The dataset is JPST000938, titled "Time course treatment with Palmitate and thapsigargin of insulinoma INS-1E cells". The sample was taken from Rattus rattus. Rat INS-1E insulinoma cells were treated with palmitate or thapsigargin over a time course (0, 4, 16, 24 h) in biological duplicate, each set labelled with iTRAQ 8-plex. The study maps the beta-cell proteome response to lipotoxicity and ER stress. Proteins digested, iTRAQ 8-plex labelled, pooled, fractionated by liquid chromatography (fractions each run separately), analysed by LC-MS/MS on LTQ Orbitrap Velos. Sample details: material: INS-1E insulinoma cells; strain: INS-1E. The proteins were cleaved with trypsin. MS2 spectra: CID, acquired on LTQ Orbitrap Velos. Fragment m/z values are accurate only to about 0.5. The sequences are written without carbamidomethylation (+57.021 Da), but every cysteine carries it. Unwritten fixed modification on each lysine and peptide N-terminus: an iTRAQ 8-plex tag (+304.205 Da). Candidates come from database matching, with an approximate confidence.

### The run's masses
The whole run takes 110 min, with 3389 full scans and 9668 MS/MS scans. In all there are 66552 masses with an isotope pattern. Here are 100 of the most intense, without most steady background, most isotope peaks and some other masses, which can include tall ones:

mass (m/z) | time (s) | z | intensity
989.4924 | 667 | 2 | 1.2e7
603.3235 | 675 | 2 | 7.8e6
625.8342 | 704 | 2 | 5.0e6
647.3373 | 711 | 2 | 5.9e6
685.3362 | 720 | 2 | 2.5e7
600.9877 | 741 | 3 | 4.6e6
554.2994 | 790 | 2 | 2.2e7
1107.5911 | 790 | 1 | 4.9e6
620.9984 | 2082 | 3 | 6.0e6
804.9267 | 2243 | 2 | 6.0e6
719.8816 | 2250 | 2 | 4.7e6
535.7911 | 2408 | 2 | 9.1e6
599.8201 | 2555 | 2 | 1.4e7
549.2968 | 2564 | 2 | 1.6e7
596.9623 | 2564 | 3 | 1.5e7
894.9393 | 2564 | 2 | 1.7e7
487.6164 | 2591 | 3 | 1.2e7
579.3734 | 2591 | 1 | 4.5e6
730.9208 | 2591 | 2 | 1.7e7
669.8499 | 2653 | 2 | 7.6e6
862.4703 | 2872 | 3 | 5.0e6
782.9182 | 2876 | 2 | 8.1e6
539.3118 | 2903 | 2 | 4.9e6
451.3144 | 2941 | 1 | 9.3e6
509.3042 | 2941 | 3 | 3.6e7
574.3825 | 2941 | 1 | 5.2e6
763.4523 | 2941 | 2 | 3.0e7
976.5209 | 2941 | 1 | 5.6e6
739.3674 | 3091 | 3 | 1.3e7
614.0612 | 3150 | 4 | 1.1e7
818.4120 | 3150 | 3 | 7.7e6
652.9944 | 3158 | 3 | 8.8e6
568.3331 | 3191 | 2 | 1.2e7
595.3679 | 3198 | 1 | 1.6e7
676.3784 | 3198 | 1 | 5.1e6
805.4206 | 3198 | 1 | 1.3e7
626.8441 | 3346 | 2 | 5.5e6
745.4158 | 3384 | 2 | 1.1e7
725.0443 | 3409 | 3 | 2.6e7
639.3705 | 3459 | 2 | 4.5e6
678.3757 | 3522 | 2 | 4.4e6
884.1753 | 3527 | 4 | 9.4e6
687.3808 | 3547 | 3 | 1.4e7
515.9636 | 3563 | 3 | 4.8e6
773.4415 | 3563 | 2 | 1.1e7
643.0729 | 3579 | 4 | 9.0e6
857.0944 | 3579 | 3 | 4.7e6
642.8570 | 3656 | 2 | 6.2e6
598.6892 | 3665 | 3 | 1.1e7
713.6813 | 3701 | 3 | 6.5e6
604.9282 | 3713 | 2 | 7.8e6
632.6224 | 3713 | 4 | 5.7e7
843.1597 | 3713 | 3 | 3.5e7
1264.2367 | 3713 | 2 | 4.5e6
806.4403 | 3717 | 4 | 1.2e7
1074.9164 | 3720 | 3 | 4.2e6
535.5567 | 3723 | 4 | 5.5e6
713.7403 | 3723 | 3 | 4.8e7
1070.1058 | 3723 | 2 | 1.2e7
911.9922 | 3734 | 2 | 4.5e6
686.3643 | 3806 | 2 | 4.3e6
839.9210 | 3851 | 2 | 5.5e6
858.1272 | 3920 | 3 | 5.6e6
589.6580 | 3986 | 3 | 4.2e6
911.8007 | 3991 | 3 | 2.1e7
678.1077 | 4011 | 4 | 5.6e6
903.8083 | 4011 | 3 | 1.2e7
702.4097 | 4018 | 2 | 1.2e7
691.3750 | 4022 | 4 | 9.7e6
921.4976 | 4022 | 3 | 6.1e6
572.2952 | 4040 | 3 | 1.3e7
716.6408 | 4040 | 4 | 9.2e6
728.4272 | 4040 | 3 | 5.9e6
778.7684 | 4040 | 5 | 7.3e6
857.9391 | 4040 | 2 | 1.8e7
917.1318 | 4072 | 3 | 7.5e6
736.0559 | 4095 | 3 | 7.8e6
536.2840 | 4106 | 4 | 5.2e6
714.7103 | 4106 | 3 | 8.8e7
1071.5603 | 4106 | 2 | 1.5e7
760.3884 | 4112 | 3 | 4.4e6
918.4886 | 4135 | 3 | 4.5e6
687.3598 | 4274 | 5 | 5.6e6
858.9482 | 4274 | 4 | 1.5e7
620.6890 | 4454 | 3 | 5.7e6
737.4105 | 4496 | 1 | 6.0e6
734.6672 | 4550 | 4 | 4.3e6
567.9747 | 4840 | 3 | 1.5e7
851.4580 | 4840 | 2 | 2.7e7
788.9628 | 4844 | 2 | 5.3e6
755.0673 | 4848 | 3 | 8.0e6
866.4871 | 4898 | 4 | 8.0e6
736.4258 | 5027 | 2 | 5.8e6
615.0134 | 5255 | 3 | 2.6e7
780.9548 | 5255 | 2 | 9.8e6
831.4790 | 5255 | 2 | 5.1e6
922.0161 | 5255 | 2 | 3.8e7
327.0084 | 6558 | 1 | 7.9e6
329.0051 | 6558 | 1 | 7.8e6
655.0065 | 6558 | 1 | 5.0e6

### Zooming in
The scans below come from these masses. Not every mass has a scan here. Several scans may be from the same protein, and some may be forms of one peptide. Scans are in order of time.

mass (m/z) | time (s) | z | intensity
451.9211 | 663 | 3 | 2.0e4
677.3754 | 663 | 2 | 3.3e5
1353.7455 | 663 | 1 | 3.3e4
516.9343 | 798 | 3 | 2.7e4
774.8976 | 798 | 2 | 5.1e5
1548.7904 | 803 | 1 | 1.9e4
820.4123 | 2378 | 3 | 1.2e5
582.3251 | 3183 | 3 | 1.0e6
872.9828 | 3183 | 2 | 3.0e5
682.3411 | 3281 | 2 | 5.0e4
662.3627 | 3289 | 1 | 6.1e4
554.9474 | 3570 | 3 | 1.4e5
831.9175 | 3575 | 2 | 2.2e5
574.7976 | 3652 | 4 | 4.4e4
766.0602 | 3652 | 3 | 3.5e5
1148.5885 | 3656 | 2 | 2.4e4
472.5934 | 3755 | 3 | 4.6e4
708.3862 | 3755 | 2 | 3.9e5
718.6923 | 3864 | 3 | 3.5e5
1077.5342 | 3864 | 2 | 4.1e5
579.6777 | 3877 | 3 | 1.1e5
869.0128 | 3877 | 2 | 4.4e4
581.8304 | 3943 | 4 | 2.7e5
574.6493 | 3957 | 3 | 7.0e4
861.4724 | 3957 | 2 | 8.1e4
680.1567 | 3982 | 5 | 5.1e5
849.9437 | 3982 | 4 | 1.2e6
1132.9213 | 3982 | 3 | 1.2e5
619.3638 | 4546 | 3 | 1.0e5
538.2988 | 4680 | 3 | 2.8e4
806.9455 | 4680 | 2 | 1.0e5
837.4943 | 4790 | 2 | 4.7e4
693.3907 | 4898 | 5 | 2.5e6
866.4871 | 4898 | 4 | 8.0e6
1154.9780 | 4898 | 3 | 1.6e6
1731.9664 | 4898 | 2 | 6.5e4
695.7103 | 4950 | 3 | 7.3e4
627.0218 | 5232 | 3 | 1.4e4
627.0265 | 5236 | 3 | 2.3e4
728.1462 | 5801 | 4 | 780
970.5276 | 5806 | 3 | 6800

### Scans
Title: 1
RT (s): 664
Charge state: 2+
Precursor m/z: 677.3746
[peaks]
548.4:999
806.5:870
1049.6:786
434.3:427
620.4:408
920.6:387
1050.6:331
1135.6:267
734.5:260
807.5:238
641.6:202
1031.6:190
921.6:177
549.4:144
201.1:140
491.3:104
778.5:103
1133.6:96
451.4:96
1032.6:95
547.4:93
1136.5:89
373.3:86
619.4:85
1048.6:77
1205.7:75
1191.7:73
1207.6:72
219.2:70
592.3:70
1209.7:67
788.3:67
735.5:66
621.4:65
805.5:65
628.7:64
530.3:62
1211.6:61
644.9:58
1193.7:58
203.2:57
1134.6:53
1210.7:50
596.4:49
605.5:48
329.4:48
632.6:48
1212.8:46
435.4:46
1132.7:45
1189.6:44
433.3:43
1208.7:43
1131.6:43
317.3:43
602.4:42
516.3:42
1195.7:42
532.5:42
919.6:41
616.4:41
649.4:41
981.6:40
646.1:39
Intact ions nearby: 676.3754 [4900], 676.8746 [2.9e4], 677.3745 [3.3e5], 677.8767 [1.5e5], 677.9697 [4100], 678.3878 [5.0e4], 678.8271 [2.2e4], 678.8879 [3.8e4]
Proposed sequence: EGEGEPK
Conf.: very likely, 95%
From: C-Jun-amino-terminal kinase-interacting protein 3 (Mapk8ip3, E9PSK7, Rattus norvegicus)
Ion assignments:
433.3  y1-H2O+
434.3  b1+
435.4  b1+ M+1
451.4  y1+
491.3  b2+
530.3  y2-H2O+
548.4  y2+
549.4  y2+ M+1
592.3  a3+
602.4  b3-H2O+
620.4  b3+
621.4  b3+ M+1
649.4  a4+
734.5  y4+
735.5  y4+ M+1
778.5  a5+
788.3  b5-H2O+
806.5  b5+
807.5  b5+ M+1
920.6  y6+
921.6  y6+ M+1

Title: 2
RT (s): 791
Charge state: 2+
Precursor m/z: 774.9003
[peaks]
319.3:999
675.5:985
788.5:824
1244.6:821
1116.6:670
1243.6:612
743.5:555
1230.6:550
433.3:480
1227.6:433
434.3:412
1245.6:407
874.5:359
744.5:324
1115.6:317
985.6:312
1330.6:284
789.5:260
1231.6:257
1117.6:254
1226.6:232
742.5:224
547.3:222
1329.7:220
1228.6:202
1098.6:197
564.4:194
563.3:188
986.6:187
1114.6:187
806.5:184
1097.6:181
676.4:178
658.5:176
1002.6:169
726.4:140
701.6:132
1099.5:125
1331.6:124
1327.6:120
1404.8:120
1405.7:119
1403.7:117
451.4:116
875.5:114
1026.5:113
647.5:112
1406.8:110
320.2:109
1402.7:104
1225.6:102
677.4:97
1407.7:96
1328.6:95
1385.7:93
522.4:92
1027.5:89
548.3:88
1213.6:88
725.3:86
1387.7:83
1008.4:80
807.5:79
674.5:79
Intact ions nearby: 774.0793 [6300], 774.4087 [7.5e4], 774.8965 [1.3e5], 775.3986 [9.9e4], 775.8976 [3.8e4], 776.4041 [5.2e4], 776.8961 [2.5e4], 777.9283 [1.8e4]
Proposed sequence: QNQIPTEDGSR
Conf.: near certain, 99%
From: Actin-histidine N-methyltransferase (Setd3, G3V6U9, Rattus norvegicus)
Ion assignments:
319.3  y3+
433.3  b1+
434.3  y4+
547.3  b2+
548.3  b2+ M+1
563.3  y5+
647.5  a3+
658.5  b3-NH3+
675.5  b3+
676.4  b3+ M+1
788.5  b4+
789.5  b4+ M+1
874.5  y8+
875.5  y8+ M+1
985.6  y9-NH3+
1002.6  y9+
1097.6  b7-H2O+
1098.6  b7-NH3+ or y10-H2O+
1115.6  b7+
1116.6  y10+
1117.6  y10+ M+1
1213.6  b8-NH3+
1230.6  b8+
1231.6  b8+ M+1

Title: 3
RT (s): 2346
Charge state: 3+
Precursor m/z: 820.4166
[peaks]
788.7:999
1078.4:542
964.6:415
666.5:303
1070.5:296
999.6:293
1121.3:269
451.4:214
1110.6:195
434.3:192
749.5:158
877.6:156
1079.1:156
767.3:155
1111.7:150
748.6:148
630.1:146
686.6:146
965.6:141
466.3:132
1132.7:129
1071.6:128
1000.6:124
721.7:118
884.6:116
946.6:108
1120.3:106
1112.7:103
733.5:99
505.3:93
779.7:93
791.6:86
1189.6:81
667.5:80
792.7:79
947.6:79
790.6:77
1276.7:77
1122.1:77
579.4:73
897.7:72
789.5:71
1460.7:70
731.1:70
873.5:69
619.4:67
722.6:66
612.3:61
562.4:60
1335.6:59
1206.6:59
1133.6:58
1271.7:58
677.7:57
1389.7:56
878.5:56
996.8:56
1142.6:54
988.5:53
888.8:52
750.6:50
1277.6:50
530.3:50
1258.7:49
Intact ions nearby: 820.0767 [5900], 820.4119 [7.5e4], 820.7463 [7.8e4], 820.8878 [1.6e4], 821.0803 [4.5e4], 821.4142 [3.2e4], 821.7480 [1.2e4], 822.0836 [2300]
Proposed sequence: EANNGSSPAGSLADAM(+15.99)SQK
Conf.: near certain, 99%
From: Signal transducer and activator of transcription 5B (Stat5b, P52632, Rattus norvegicus)
Ion assignments:
434.3  b1+
451.4  y1+
505.3  b2+
562.4  y2-NH3+
579.4  y2+
619.4  b3+
630.1  b11-H2O++
666.5  y3+
667.5  y3+ M+1
686.6  b12-H2O++
731.1  b13++
733.5  b4+
748.6  y12++
779.7  b14-H2O++
788.7  b14++
790.6  b5+
877.6  b6+
878.5  b6+ M+1
884.6  y5+
897.7  b16++
946.6  b7-H2O+
964.6  b7+
965.6  b7+ M+1
999.6  y6+
1000.6  y6+ M+1
1070.5  y7+
1071.6  y7+ M+1
1132.7  b9+
1133.6  b9+ M+1
1189.6  b10+
1258.7  b11-H2O+
1276.7  b11+
1277.6  b11+ M+1
1389.7  b12+
1460.7  b13+

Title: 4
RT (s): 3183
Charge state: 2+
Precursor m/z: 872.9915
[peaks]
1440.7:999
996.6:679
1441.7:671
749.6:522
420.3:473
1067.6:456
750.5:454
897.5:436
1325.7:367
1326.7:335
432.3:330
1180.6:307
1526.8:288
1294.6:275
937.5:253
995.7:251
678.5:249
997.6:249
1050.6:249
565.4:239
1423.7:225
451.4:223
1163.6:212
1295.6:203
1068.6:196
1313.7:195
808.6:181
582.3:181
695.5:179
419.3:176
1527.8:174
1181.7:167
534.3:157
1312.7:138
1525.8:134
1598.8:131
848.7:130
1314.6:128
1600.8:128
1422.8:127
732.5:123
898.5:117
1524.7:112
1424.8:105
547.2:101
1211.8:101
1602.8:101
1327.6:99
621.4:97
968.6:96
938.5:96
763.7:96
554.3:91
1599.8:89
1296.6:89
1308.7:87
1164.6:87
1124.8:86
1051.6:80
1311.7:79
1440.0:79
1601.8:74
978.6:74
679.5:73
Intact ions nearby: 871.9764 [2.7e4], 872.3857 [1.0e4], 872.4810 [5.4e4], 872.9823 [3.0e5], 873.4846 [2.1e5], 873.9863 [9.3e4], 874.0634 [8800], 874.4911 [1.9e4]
Proposed sequence: DNSEFVALNK
Conf.: very likely, 90%
From: Polynucleotide 5'-hydroxyl-kinase NOL9 (Nol9, A0A8I5YBW7, Rattus norvegicus)
Ion assignments:
420.3  b1+
451.4  y1+
534.3  b2+
565.4  y2+
621.4  b3+
678.5  y3+
679.5  y3+ M+1
732.5  y4-NH3+ or b4-H2O+
749.6  y4+
848.7  y5+
897.5  b5+
898.5  b5+ M+1
968.6  a6+
995.7  y6+
996.6  b6+
997.6  b6+ M+1
1050.6  b7-NH3+
1051.6  b7-NH3+ M+1
1067.6  b7+
1068.6  b7+ M+1
1124.8  y7+
1163.6  b8-NH3+
1164.6  b8-NH3+ M+1
1180.6  b8+
1181.7  b8+ M+1
1211.8  y8+
1294.6  b9+
1295.6  b9+ M+1
1325.7  y9+
1326.7  y9+ M+1

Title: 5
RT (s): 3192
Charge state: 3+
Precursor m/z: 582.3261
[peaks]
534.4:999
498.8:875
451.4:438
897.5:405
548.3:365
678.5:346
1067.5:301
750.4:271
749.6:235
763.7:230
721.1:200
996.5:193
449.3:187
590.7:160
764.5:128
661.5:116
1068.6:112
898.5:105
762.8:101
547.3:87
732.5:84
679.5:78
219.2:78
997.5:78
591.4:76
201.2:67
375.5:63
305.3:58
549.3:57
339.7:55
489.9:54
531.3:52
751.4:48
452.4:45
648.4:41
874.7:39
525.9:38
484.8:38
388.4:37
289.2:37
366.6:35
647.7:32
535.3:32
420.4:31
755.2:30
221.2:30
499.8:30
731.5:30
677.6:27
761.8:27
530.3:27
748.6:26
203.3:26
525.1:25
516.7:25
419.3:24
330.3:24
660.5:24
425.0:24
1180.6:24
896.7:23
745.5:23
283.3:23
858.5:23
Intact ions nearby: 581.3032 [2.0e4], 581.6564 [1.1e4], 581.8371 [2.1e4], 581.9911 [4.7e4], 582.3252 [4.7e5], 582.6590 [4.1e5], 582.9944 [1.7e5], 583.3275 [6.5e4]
Same neutral mass as scan 4, at another charge and at about the same time. The peaks in common include that scan's b1+, b5+, b6+, b7+, b8+, y1+, y3+ and y4+.
Proposed sequence: DNSEFVALNK
Conf.: near certain, 99%
From: Polynucleotide 5'-hydroxyl-kinase NOL9 (Nol9, A0A8I5YBW7, Rattus norvegicus)
Ion assignments:
283.3  y2++
420.4  b1+
425.0  y5++
449.3  b5++
451.4  y1+
452.4  y1+ M+1
534.4  b2+ or b7++
547.3  y2-H2O+
590.7  b8++
660.5  y3-H2O+
661.5  y3-NH3+
678.5  y3+
679.5  y3+ M+1
731.5  y4-H2O+
732.5  y4-NH3+ or b4-H2O+
749.6  y4+
750.4  b4+
751.4  b4+ M+1
897.5  b5+
898.5  b5+ M+1
996.5  b6+
997.5  b6+ M+1
1067.5  b7+
1068.6  b7+ M+1
1180.6  b8+

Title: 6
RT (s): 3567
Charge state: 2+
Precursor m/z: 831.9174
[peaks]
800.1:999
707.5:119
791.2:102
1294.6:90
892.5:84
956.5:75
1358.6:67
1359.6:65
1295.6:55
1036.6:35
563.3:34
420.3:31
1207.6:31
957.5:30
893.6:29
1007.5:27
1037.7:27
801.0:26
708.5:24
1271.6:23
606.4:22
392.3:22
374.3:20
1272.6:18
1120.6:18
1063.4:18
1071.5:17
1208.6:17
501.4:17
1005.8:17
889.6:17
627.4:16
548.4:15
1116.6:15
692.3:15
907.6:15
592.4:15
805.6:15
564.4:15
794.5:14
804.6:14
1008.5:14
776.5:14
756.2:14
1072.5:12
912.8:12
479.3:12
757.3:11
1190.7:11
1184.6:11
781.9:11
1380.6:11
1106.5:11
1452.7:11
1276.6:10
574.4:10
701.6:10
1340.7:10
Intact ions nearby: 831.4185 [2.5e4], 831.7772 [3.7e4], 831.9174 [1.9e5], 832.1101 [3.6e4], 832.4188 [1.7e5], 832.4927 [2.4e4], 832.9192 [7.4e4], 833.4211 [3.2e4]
Proposed sequence: SSLDSIEM(+15.99)AYAR
Conf.: very likely, 90%
From: Nuclear pore complex protein Nup93 (Nup93, Q66HC5, Rattus norvegicus)
Ion assignments:
392.3  b1+
707.5  b4+
708.5  b4+ M+1
956.5  y8+
957.5  y8+ M+1
1036.6  b7+
1037.7  b7+ M+1
1271.6  y11+
1272.6  y11+ M+1

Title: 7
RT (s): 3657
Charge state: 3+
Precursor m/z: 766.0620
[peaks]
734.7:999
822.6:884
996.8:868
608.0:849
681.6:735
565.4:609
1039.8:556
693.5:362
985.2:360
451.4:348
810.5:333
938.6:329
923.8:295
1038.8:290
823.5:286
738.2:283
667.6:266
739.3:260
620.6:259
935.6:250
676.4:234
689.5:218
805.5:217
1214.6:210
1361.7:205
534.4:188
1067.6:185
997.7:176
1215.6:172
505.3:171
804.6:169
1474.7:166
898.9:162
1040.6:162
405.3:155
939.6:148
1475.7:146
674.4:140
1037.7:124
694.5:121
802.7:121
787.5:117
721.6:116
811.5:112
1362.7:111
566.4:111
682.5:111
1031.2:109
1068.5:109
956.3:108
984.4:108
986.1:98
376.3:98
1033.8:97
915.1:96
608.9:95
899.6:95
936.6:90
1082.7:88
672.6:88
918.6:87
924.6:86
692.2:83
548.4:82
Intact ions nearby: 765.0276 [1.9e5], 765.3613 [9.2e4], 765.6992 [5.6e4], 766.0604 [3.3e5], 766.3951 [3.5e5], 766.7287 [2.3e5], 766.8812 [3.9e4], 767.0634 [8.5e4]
Proposed sequence: AESFAQEM(+15.99)FIEQNK
Conf.: near certain, 99%
From: Shootin-1 (Shtn1, A0MZ67, Rattus norvegicus)
Ion assignments:
376.3  b1+
451.4  y1+
505.3  b2+
534.4  b7++
548.4  y2-NH3+
565.4  y2+
566.4  y2+ M+1
608.0  b8++
672.6  b9-H2O++
676.4  y3-NH3+
681.6  b9++
693.5  y3+
694.5  y3+ M+1
738.2  b10++
802.7  b11++
805.5  y4-NH3+
810.5  b5+
811.5  b5+ M+1
822.6  y4+
823.5  y4+ M+1
918.6  y5-NH3+
923.8  b13++
935.6  y5+
936.6  y5+ M+1
938.6  b6+
939.6  b6+ M+1
1067.6  b7+
1068.5  b7+ M+1
1082.7  y6+
1214.6  b8+
1215.6  b8+ M+1
1361.7  b9+
1362.7  b9+ M+1
1474.7  b10+
1475.7  b10+ M+1

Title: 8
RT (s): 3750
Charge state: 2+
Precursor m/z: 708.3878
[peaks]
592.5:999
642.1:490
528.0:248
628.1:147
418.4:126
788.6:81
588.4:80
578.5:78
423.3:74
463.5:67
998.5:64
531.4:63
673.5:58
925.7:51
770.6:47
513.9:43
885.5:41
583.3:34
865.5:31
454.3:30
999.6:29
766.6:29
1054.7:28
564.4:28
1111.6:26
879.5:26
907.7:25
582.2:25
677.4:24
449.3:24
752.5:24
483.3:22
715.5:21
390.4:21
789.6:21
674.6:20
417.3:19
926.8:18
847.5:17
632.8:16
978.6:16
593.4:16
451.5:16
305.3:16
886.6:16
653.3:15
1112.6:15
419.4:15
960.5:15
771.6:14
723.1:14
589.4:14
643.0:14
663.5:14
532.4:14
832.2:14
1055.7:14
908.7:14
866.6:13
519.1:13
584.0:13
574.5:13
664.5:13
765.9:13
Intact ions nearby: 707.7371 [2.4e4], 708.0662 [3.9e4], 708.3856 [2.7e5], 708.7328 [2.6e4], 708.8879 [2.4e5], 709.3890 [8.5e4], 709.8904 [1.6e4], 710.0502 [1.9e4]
Proposed sequence: ILGLSHEEVD
Conf.: near certain, 99%
From: Apoptosis facilitator Bcl-2-like protein 14 (Bcl2l14, Q6AYK4, Rattus norvegicus)
Ion assignments:
390.4  a1+
418.4  b1+
419.4  b1+ M+1
528.0  b7++
531.4  b2+
532.4  b2+ M+1
588.4  b3+
589.4  b3+ M+1
592.5  b8++
628.1  y5+
642.1  b9++
673.5  a4+
715.5  y6+
770.6  b5-H2O+
771.6  b5-H2O+ M+1
788.6  b5+
789.6  b5+ M+1
885.5  y8+
886.6  y8+ M+1
907.7  b6-H2O+
908.7  b6-H2O+ M+1
925.7  b6+
926.8  b6+ M+1
998.5  y9+
999.6  y9+ M+1
1054.7  b7+
1055.7  b7+ M+1

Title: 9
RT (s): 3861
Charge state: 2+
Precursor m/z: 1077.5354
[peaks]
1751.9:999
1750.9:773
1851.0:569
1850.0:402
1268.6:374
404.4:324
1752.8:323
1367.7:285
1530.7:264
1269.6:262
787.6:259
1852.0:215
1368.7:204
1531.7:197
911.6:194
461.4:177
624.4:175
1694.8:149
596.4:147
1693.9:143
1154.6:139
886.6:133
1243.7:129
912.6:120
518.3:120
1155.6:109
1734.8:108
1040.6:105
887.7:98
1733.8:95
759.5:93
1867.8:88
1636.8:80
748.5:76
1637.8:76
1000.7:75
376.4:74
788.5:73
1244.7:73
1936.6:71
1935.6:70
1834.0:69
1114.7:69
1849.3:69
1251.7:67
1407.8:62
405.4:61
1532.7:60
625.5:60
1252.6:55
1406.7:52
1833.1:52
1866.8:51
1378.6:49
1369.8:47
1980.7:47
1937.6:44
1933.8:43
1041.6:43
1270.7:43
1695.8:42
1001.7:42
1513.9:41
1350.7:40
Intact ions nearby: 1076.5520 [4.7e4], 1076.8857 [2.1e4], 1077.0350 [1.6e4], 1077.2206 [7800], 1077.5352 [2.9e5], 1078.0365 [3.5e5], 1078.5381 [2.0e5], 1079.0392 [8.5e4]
Proposed sequence: VGYYVNNEYTETELR
Conf.: near certain, 99%
From: Anti-silencing function 1A histone chaperone (Asf1a, D3ZFM1, Rattus norvegicus)
Ion assignments:
376.4  a1+
404.4  b1+
405.4  b1+ M+1
461.4  b2+
518.3  y4+
596.4  a3+
624.4  b3+
625.5  b3+ M+1
748.5  y6+
759.5  a4+
787.6  b4+
788.5  b4+ M+1
886.6  b5+
911.6  y7+
912.6  y7+ M+1
1000.7  b6+
1001.7  b6+ M+1
1040.6  y8+
1041.6  y8+ M+1
1114.7  b7+
1154.6  y9+
1155.6  y9+ M+1
1243.7  b8+
1244.7  b8+ M+1
1251.7  y10-NH3+
1252.6  y10-NH3+ M+1
1268.6  y10+
1269.6  y10+ M+1
1350.7  y11-NH3+
1367.7  y11+
1368.7  y11+ M+1
1406.7  b9+
1513.9  y12-NH3+
1530.7  y12+
1531.7  y12+ M+1
1636.8  b11+
1637.8  b11+ M+1
1693.9  y13+
1694.8  y13+ M+1
1733.8  y14-NH3+
1734.8  y14-NH3+ M+1
1750.9  y14+
1751.9  y14+ M+1
1866.8  b13+

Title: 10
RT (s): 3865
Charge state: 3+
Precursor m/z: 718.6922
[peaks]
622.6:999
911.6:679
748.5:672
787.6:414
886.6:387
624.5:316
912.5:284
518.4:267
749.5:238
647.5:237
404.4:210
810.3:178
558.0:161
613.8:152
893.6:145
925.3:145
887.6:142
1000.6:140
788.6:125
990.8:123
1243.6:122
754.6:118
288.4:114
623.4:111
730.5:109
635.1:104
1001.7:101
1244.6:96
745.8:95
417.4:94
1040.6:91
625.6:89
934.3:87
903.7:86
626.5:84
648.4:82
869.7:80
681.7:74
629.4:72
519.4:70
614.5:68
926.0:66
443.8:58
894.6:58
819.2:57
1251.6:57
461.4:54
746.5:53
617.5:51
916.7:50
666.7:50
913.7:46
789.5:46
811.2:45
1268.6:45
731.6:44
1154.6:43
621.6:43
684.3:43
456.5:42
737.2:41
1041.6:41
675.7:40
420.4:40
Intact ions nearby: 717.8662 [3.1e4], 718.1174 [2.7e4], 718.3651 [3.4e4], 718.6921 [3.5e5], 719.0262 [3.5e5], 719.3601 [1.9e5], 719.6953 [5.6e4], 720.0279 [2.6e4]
The same neutral mass as scan 9, at another charge and at about the same time. Recurring here: that scan's b6+, b8+, y4+, y6+, y7+, y8+, y9+ and y10+.
Proposed sequence: VGYYVNNEYTETELR
Conf.: near certain, 99%
From: Anti-silencing function 1A histone chaperone (Asf1a, D3ZFM1, Rattus norvegicus)
Ion assignments:
288.4  y2+
404.4  b1+
417.4  y3+
456.5  y7++
461.4  b2+
518.4  y4+
519.4  y4+ M+1
558.0  b7++
622.6  b8++
624.5  b3+
625.6  b3+ M+1
629.4  y5-H2O+
635.1  y10++
647.5  y5+
648.4  y5+ M+1
730.5  y6-H2O+
731.6  y6-H2O+ M+1
745.8  b10-H2O++
748.5  y6+
749.5  y6+ M+1
754.6  b10++
787.6  b4+
788.6  b4+ M+1
819.2  b11++
869.7  b12++
886.6  b5+
887.6  b5+ M+1
893.6  y7-H2O+
894.6  y7-H2O+ M+1
911.6  y7+
912.5  y7+ M+1
925.3  b13-H2O++
934.3  b13++
990.8  b14++
1000.6  b6+
1001.7  b6+ M+1
1040.6  y8+
1041.6  y8+ M+1
1154.6  y9+
1243.6  b8+
1244.6  b8+ M+1
1251.6  y10-NH3+
1268.6  y10+

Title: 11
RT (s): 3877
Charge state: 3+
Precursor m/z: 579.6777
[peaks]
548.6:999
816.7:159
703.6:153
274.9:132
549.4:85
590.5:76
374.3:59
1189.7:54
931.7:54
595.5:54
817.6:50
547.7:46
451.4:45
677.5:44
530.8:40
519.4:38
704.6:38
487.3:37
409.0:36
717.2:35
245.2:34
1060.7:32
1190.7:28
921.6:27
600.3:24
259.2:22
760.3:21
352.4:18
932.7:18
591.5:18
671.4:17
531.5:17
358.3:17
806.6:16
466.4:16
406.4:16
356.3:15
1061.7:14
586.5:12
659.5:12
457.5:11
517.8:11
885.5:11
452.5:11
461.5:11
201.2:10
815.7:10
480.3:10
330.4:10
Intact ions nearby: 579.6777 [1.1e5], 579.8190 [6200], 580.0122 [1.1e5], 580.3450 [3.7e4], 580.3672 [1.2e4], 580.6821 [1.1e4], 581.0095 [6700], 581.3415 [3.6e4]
Proposed sequence: TLALLDEEPK
Conf.: near certain, 99%
From: Replication factor C subunit 1 (Rfc1, A6JDF1, Rattus norvegicus)
Ion assignments:
274.9  y2++
406.4  b1+
409.0  b5++
451.4  y1+
452.5  y1+ M+1
519.4  b2+
548.6  y2+
549.4  y2+ M+1
590.5  b3+
591.5  b3+ M+1
595.5  b8++
677.5  y3+
703.6  b4+
704.6  b4+ M+1
816.7  b5+
817.6  b5+ M+1
921.6  y5+
931.7  b6+
932.7  b6+ M+1
1060.7  b7+
1061.7  b7+ M+1
1189.7  b8+
1190.7  b8+ M+1

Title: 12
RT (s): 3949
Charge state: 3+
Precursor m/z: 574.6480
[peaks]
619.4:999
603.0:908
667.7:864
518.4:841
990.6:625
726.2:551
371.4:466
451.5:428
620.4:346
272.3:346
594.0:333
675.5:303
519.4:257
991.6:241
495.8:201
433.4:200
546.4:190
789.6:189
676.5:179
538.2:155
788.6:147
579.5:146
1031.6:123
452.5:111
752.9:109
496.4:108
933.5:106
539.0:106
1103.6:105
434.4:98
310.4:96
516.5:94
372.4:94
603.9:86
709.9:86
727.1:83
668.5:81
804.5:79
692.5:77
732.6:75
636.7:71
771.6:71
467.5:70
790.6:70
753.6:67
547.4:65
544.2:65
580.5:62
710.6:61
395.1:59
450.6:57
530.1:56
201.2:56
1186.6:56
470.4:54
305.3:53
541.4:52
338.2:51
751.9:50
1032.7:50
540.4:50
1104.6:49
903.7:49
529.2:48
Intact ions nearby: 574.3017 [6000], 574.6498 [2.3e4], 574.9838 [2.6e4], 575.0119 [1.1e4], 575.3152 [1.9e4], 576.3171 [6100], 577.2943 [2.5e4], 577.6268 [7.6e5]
Proposed sequence: QLEEEGITFVPR
Conf.: near certain, 99%
From: SEC14-like protein 1 (Sec14l1, A6HL08, Rattus norvegicus)
Ion assignments:
272.3  y2+
310.4  y5++
371.4  y3+
372.4  y3+ M+1
433.4  b1+
495.8  b6++
518.4  y4+
519.4  y4+ M+1
546.4  b2+
547.4  b2+ M+1
594.0  b8-H2O++
603.0  b8++
619.4  y5+
620.4  y5+ M+1
667.7  b9-H2O++
675.5  b3+
726.2  b10++
732.6  y6+
771.6  y7-H2O+
789.6  y7+
790.6  y7+ M+1
804.5  b4+
933.5  b5+
990.6  b6+
991.6  b6+ M+1
1103.6  b7+
1104.6  b7+ M+1
1186.6  b8-H2O+

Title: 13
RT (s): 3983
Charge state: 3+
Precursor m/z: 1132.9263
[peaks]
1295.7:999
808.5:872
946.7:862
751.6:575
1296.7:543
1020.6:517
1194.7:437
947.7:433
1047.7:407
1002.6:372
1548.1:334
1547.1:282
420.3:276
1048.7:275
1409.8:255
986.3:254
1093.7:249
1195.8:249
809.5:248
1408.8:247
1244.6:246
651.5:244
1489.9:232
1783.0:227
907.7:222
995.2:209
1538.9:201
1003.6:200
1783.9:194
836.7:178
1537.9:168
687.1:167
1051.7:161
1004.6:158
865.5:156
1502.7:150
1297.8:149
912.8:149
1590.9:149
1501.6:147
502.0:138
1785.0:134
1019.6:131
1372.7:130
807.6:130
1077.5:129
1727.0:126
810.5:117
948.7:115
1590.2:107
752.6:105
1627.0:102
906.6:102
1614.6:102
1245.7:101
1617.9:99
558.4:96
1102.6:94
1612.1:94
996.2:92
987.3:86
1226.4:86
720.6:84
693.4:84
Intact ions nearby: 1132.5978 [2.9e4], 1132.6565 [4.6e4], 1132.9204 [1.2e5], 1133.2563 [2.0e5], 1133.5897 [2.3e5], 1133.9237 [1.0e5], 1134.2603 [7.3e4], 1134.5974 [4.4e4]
Proposed sequence: DLCDGHLEGAEIGSTEITFTPEKIR
Conf.: near certain, 99%
From: RNA 3'-terminal phosphate cyclase (Rtca, A0A8I6AF49, Rattus norvegicus)
Ion assignments:
420.3  b1+
502.0  b6++
558.4  b7++
651.5  b9++
687.1  b10++
693.4  b3+
720.6  y3+
751.6  b11++
836.7  b13++
865.5  b5+
946.7  y5+
947.7  y5+ M+1
995.2  b16++
1002.6  b6+
1003.6  b6+ M+1
1047.7  y6+
1051.7  b17++
1077.5  y17++
1194.7  y7+
1195.8  y7+ M+1
1226.4  b20++
1244.6  b8+
1245.7  b8+ M+1
1372.7  b10+
1408.8  y9+
1409.8  y9+ M+1
1501.6  b11+
1502.7  b11+ M+1
1537.9  y10+
1538.9  y10+ M+1
1612.1  b24++
1783.0  y13+
1783.9  y13+ M+1

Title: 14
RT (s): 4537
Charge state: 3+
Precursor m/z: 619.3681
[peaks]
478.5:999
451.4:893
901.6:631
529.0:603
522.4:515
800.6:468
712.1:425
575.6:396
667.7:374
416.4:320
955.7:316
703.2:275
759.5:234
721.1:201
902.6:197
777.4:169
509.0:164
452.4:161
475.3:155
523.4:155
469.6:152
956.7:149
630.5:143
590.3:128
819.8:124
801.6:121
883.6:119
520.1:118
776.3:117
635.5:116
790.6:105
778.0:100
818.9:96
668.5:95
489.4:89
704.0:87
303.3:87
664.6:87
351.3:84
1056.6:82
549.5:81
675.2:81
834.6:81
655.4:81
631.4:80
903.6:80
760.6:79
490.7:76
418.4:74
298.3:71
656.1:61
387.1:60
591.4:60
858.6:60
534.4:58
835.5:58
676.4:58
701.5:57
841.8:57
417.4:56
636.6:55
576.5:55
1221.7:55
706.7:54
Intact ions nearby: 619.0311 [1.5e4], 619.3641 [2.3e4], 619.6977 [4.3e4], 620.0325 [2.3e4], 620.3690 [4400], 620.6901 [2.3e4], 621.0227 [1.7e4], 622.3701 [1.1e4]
Proposed sequence: LADPVTPVETILQR
Conf.: very likely, 90%
From: G protein nucleolar 3 like (Gnl3l, D3ZMZ9, Rattus norvegicus)
Ion assignments:
303.3  y2+
351.3  b4++
416.4  y3+
417.4  y3+ M+1
418.4  b1+
451.4  b6++
469.6  y8-H2O++
478.5  y8++
489.4  b2+
529.0  y9++
549.5  b8++
630.5  y5+
664.6  b10++
701.5  b4+
712.1  b11-H2O++
721.1  b11++
759.5  y6+
760.6  y6+ M+1
800.6  b5+
801.6  b5+ M+1
841.8  b13++
858.6  y7+
883.6  b6-H2O+
901.6  b6+
902.6  b6+ M+1
955.7  y8+
956.7  y8+ M+1
1056.6  y9+

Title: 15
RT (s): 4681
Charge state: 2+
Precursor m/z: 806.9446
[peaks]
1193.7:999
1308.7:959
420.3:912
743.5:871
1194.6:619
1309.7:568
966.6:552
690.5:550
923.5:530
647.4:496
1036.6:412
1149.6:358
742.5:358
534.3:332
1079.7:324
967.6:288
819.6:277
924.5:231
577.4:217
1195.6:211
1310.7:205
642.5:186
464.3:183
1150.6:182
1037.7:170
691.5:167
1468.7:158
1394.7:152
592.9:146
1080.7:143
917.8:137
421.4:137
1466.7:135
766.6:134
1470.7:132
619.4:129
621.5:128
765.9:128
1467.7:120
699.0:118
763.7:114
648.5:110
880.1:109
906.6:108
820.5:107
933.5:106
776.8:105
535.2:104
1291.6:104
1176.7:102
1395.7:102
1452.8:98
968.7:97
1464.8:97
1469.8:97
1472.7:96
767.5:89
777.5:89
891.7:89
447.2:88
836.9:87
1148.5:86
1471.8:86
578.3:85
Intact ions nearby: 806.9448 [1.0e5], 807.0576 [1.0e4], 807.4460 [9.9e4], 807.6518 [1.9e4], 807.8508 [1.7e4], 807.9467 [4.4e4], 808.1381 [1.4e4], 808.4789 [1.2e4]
Proposed sequence: DNLFEIITTSR
Conf.: near certain, 99%
From: RCG43087, isoform CRA_a (Plekha2, A6IW22, Rattus norvegicus)
Ion assignments:
420.3  b1+
421.4  b1+ M+1
447.2  y4-NH3+
464.3  y4+
534.3  b2+
535.2  b2+ M+1
577.4  y5+
578.3  y5+ M+1
619.4  a3+
647.4  b3+
648.5  b3+ M+1
690.5  y6+
691.5  y6+ M+1
777.5  b4-NH3+
819.6  y7+
820.5  y7+ M+1
906.6  b5-NH3+
923.5  b5+
924.5  b5+ M+1
966.6  y8+
967.6  y8+ M+1
1036.6  b6+
1037.7  b6+ M+1
1079.7  y9+
1080.7  y9+ M+1
1149.6  b7+
1150.6  b7+ M+1
1176.7  y10-NH3+
1193.7  y10+
1194.6  y10+ M+1

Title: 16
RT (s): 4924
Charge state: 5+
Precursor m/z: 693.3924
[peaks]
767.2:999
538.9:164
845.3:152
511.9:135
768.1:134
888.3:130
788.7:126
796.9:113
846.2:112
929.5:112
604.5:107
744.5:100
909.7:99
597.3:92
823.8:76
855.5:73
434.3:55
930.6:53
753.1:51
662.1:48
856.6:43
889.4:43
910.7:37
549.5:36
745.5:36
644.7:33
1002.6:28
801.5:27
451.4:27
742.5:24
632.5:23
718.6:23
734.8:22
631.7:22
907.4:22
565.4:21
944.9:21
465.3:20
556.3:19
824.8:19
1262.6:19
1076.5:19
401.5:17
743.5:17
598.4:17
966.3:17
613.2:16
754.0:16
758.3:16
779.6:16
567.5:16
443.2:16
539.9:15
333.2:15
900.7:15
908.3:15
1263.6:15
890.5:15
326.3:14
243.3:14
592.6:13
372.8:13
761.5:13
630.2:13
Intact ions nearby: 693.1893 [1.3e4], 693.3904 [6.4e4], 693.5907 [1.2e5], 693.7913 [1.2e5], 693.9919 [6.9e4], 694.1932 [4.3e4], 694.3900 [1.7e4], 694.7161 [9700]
Proposed sequence: EYFGQFGEIEAIELPIDPKLNK
Conf.: near certain, 99%
From: Heterogeneous nuclear ribonucleoprotein A/B (Hnrnpab, A6HE59, Rattus norvegicus)
Ion assignments:
451.4  y1+
538.9  b6++
565.4  y2+
597.3  b2+
598.4  b2+ M+1
604.5  y5++
662.1  y6++
718.6  y7++
734.8  y14+++
744.5  b3+
745.5  b3+ M+1
767.2  y8++
788.7  b11++
796.9  y16+++
801.5  b4+
823.8  y9++
845.3  b12++
888.3  y10++ or y18+++
907.4  y19+++
909.7  b13++
929.5  b5+
930.6  b5+ M+1
944.9  y11++

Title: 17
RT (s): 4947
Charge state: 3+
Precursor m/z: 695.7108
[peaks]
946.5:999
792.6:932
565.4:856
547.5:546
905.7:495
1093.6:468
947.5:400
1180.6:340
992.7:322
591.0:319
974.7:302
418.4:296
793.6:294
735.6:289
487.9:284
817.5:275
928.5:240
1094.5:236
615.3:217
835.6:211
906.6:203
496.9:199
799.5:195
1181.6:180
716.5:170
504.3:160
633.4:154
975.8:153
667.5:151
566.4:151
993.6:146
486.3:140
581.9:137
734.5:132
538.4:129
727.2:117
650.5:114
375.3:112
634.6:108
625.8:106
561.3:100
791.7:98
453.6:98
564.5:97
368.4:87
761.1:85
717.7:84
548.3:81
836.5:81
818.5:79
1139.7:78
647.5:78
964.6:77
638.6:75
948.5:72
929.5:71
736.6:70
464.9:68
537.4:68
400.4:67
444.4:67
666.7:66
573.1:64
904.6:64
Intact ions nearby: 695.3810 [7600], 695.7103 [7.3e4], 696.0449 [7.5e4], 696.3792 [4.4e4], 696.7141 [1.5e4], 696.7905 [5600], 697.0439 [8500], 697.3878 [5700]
Proposed sequence: MAGIGTGEASLGGGGGGK
Conf.: likely, 70%
Ion assignments:
564.5  b3+
565.4  y3+
566.4  y3+ M+1
625.8  y12++
666.7  b12-H2O++
716.5  b5-H2O+
734.5  b5+
761.1  b15++
817.5  b6-H2O+
818.5  b6-H2O+ M+1
835.6  b6+
836.5  b6+ M+1

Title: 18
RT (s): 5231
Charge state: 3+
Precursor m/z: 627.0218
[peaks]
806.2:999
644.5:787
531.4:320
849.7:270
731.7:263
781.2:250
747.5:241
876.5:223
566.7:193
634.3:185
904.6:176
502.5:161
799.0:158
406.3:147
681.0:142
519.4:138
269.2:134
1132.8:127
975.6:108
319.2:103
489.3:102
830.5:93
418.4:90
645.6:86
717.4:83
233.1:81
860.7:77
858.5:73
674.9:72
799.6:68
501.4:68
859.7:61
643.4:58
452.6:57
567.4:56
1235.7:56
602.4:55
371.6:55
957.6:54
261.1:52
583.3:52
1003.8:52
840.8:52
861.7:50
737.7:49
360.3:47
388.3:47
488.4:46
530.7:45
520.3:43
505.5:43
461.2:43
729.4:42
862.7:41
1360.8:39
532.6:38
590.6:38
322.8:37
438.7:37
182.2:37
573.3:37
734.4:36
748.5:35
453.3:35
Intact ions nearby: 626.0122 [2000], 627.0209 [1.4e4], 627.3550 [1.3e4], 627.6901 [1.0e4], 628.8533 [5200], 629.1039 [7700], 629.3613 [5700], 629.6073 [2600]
Proposed sequence: LILPYVELDLHSY
Conf.: near certain, 99%
From: Isocitrate dehydrogenase [NADP] cytoplasmic (Idh1, P41562, Rattus norvegicus)
Ion assignments:
182.2  y1+
269.2  y2+
388.3  y3-H2O+
406.3  y3+
418.4  b1+
488.4  y8++
501.4  y4-H2O+
502.5  b6++
519.4  y4+
520.3  y4+ M+1
531.4  b2+
532.6  b2+ M+1
634.3  y5+
644.5  b3+
645.6  b3+ M+1
674.9  y11++
681.0  b9++
729.4  y6-H2O+
731.7  y12++
737.7  b10++
747.5  y6+
748.5  y6+ M+1
806.2  b11++
849.7  b12++
858.5  y7-H2O+
876.5  y7+
904.6  b5+
957.6  y8-H2O+
975.6  y8+
1003.8  b6+
1132.8  b7+
1235.7  y10+
1360.8  b9+

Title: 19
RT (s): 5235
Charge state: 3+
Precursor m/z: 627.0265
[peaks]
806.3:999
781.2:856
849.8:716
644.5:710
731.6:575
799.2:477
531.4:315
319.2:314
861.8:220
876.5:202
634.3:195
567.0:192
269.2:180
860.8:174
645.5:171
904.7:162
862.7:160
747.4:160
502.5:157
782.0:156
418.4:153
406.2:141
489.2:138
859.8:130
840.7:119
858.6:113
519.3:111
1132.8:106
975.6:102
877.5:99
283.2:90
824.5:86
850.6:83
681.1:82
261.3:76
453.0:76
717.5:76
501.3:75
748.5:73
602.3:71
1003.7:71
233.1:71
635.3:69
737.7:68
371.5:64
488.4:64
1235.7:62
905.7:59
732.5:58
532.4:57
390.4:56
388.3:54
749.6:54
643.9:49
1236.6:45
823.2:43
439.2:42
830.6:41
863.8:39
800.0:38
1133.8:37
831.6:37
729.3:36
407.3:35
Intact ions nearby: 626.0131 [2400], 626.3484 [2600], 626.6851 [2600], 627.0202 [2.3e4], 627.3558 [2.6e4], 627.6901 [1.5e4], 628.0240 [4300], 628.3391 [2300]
Same precursor as scan 18 and at about the same time. The peaks in common include scan 18's y4+, y5+, y6+, y7+, y8+, y8++, y10+ and y12++.
Proposed sequence: LILPYVELDLHSY
Conf.: very likely, 90%
From: Isocitrate dehydrogenase [NADP] cytoplasmic (Idh1, P41562, Rattus norvegicus)
Ion assignments:
269.2  y2+
388.3  y3-H2O+
390.4  a1+
406.2  y3+
407.3  y3+ M+1
418.4  b1+
488.4  y8++
501.3  y4-H2O+
502.5  b6++
519.3  y4+
531.4  b2+
532.4  b2+ M+1
567.0  b7++
634.3  y5+
635.3  y5+ M+1
644.5  b3+
645.5  b3+ M+1
681.1  b9++
731.6  y12++
737.7  b10++
747.4  y6+
748.5  y6+ M+1
806.3  b11++
840.7  b12-H2O++
849.8  b12++
876.5  y7+
877.5  y7+ M+1
904.7  b5+
905.7  b5+ M+1
975.6  y8+
1003.7  b6+
1132.8  b7+
1133.8  b7+ M+1
1235.7  y10+
1236.6  y10+ M+1

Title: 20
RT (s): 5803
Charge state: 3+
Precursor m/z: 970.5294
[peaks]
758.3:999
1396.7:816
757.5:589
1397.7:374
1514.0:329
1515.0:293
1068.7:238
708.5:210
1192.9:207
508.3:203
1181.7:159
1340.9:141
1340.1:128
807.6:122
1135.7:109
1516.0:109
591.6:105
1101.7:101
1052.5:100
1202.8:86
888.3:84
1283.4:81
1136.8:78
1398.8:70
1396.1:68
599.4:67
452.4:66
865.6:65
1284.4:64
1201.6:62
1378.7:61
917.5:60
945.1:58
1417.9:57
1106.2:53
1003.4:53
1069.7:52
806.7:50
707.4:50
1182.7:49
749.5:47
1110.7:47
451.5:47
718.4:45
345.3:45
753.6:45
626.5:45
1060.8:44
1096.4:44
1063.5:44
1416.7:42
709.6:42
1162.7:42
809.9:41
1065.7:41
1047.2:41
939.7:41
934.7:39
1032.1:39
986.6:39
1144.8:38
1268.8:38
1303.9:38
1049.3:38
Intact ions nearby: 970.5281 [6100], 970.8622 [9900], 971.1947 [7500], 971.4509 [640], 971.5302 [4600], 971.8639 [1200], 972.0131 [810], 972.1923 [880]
Proposed sequence: FFGPDAEISQPPALSQLVSLYLGR
Conf.: near certain, 99%
From: Ribosome quality control complex subunit TCF25 (Tcf25, A0A8I6ASZ5, Rattus norvegicus)
Ion assignments:
345.3  y3+
452.4  b1+
508.3  y4+
591.6  b8++
599.4  b2+
708.5  y6+
709.6  y6+ M+1
753.6  b4+
757.5  y14++
807.6  y7+
888.3  b14++
1052.5  b17++
1068.7  b7+
1069.7  b7+ M+1
1101.7  b18++
1135.7  y10+
1136.8  y10+ M+1
1181.7  b8+
1182.7  b8+ M+1
1192.9  b20-H2O++
1201.6  b20++
1268.8  b9+
1283.4  b21++
1340.1  b22++
1378.7  b10-H2O+
1396.7  b10+
1397.7  b10+ M+1
1416.7  y13+
1514.0  y14+
1515.0  y14+ M+1

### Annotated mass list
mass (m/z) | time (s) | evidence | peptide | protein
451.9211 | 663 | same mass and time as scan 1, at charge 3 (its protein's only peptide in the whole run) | EGEGEPK | Mapk8ip3 (rests on one peptide)
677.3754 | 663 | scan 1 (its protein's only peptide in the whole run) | EGEGEPK | Mapk8ip3 (rests on one peptide)
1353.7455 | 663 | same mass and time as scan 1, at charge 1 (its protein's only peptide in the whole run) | EGEGEPK | Mapk8ip3 (rests on one peptide)
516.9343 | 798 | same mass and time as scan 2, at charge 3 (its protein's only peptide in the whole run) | QNQIPTEDGSR | Setd3 (rests on one peptide)
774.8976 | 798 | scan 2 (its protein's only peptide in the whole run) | QNQIPTEDGSR | Setd3 (rests on one peptide)
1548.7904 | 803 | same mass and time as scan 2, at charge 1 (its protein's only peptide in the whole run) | QNQIPTEDGSR | Setd3 (rests on one peptide)
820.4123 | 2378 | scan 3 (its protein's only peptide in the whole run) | EANNGSSPAGSLADAM(+15.99)SQK | Stat5b (rests on one peptide)
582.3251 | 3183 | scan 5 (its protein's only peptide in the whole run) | DNSEFVALNK | Nol9 (rests on one peptide)
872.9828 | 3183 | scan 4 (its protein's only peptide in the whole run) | DNSEFVALNK | Nol9 (rests on one peptide)
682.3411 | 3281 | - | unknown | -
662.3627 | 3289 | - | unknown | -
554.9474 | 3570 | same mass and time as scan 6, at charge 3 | SSLDSIEM(+15.99)AYAR | Nup93
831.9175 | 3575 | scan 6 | SSLDSIEM(+15.99)AYAR | Nup93
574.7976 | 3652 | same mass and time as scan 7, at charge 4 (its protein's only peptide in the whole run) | AESFAQEM(+15.99)FIEQNK | Shtn1 (rests on one peptide)
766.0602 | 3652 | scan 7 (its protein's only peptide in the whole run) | AESFAQEM(+15.99)FIEQNK | Shtn1 (rests on one peptide)
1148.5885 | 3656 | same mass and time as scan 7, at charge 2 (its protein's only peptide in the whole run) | AESFAQEM(+15.99)FIEQNK | Shtn1 (rests on one peptide)
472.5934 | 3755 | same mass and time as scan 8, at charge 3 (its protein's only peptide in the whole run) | ILGLSHEEVD | Bcl2l14 (rests on one peptide)
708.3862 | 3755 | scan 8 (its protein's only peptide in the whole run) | ILGLSHEEVD | Bcl2l14 (rests on one peptide)
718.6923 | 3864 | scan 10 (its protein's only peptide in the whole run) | VGYYVNNEYTETELR | Asf1a (rests on one peptide)
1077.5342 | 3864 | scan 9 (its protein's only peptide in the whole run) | VGYYVNNEYTETELR | Asf1a (rests on one peptide)
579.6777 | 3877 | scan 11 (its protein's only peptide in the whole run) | TLALLDEEPK | Rfc1 (rests on one peptide)
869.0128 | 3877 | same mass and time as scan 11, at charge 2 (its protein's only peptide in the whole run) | TLALLDEEPK | Rfc1 (rests on one peptide)
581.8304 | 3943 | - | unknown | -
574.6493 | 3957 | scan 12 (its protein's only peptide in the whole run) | QLEEEGITFVPR | Sec14l1 (rests on one peptide)
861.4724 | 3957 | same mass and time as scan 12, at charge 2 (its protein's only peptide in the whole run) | QLEEEGITFVPR | Sec14l1 (rests on one peptide)
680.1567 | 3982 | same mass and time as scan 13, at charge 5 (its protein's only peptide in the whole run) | DLCDGHLEGAEIGSTEITFTPEKIR | Rtca (rests on one peptide)
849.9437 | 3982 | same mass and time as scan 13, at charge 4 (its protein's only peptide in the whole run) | DLCDGHLEGAEIGSTEITFTPEKIR | Rtca (rests on one peptide)
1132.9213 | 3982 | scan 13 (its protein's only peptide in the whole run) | DLCDGHLEGAEIGSTEITFTPEKIR | Rtca (rests on one peptide)
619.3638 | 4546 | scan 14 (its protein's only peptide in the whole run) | LADPVTPVETILQR | Gnl3l (rests on one peptide)
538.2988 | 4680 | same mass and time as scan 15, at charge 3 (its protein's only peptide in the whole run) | DNLFEIITTSR | Plekha2 (rests on one peptide)
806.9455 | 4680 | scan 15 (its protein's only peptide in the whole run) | DNLFEIITTSR | Plekha2 (rests on one peptide)
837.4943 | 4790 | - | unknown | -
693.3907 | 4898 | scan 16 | EYFGQFGEIEAIELPIDPKLNK | Hnrnpab
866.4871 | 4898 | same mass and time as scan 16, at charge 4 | EYFGQFGEIEAIELPIDPKLNK | Hnrnpab
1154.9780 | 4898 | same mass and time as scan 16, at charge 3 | EYFGQFGEIEAIELPIDPKLNK | Hnrnpab
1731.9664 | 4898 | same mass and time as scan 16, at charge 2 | EYFGQFGEIEAIELPIDPKLNK | Hnrnpab
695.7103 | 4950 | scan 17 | MAGIGTGEASLGGGGGGK (uncertain) | -
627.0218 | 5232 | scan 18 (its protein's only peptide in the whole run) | LILPYVELDLHSY | Idh1 (rests on one peptide)
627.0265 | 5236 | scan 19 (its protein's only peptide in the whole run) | LILPYVELDLHSY | Idh1 (rests on one peptide)
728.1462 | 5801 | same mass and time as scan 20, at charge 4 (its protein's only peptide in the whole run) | FFGPDAEISQPPALSQLVSLYLGR | Tcf25 (rests on one peptide)
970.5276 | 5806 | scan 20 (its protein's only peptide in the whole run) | FFGPDAEISQPPALSQLVSLYLGR | Tcf25 (rests on one peptide)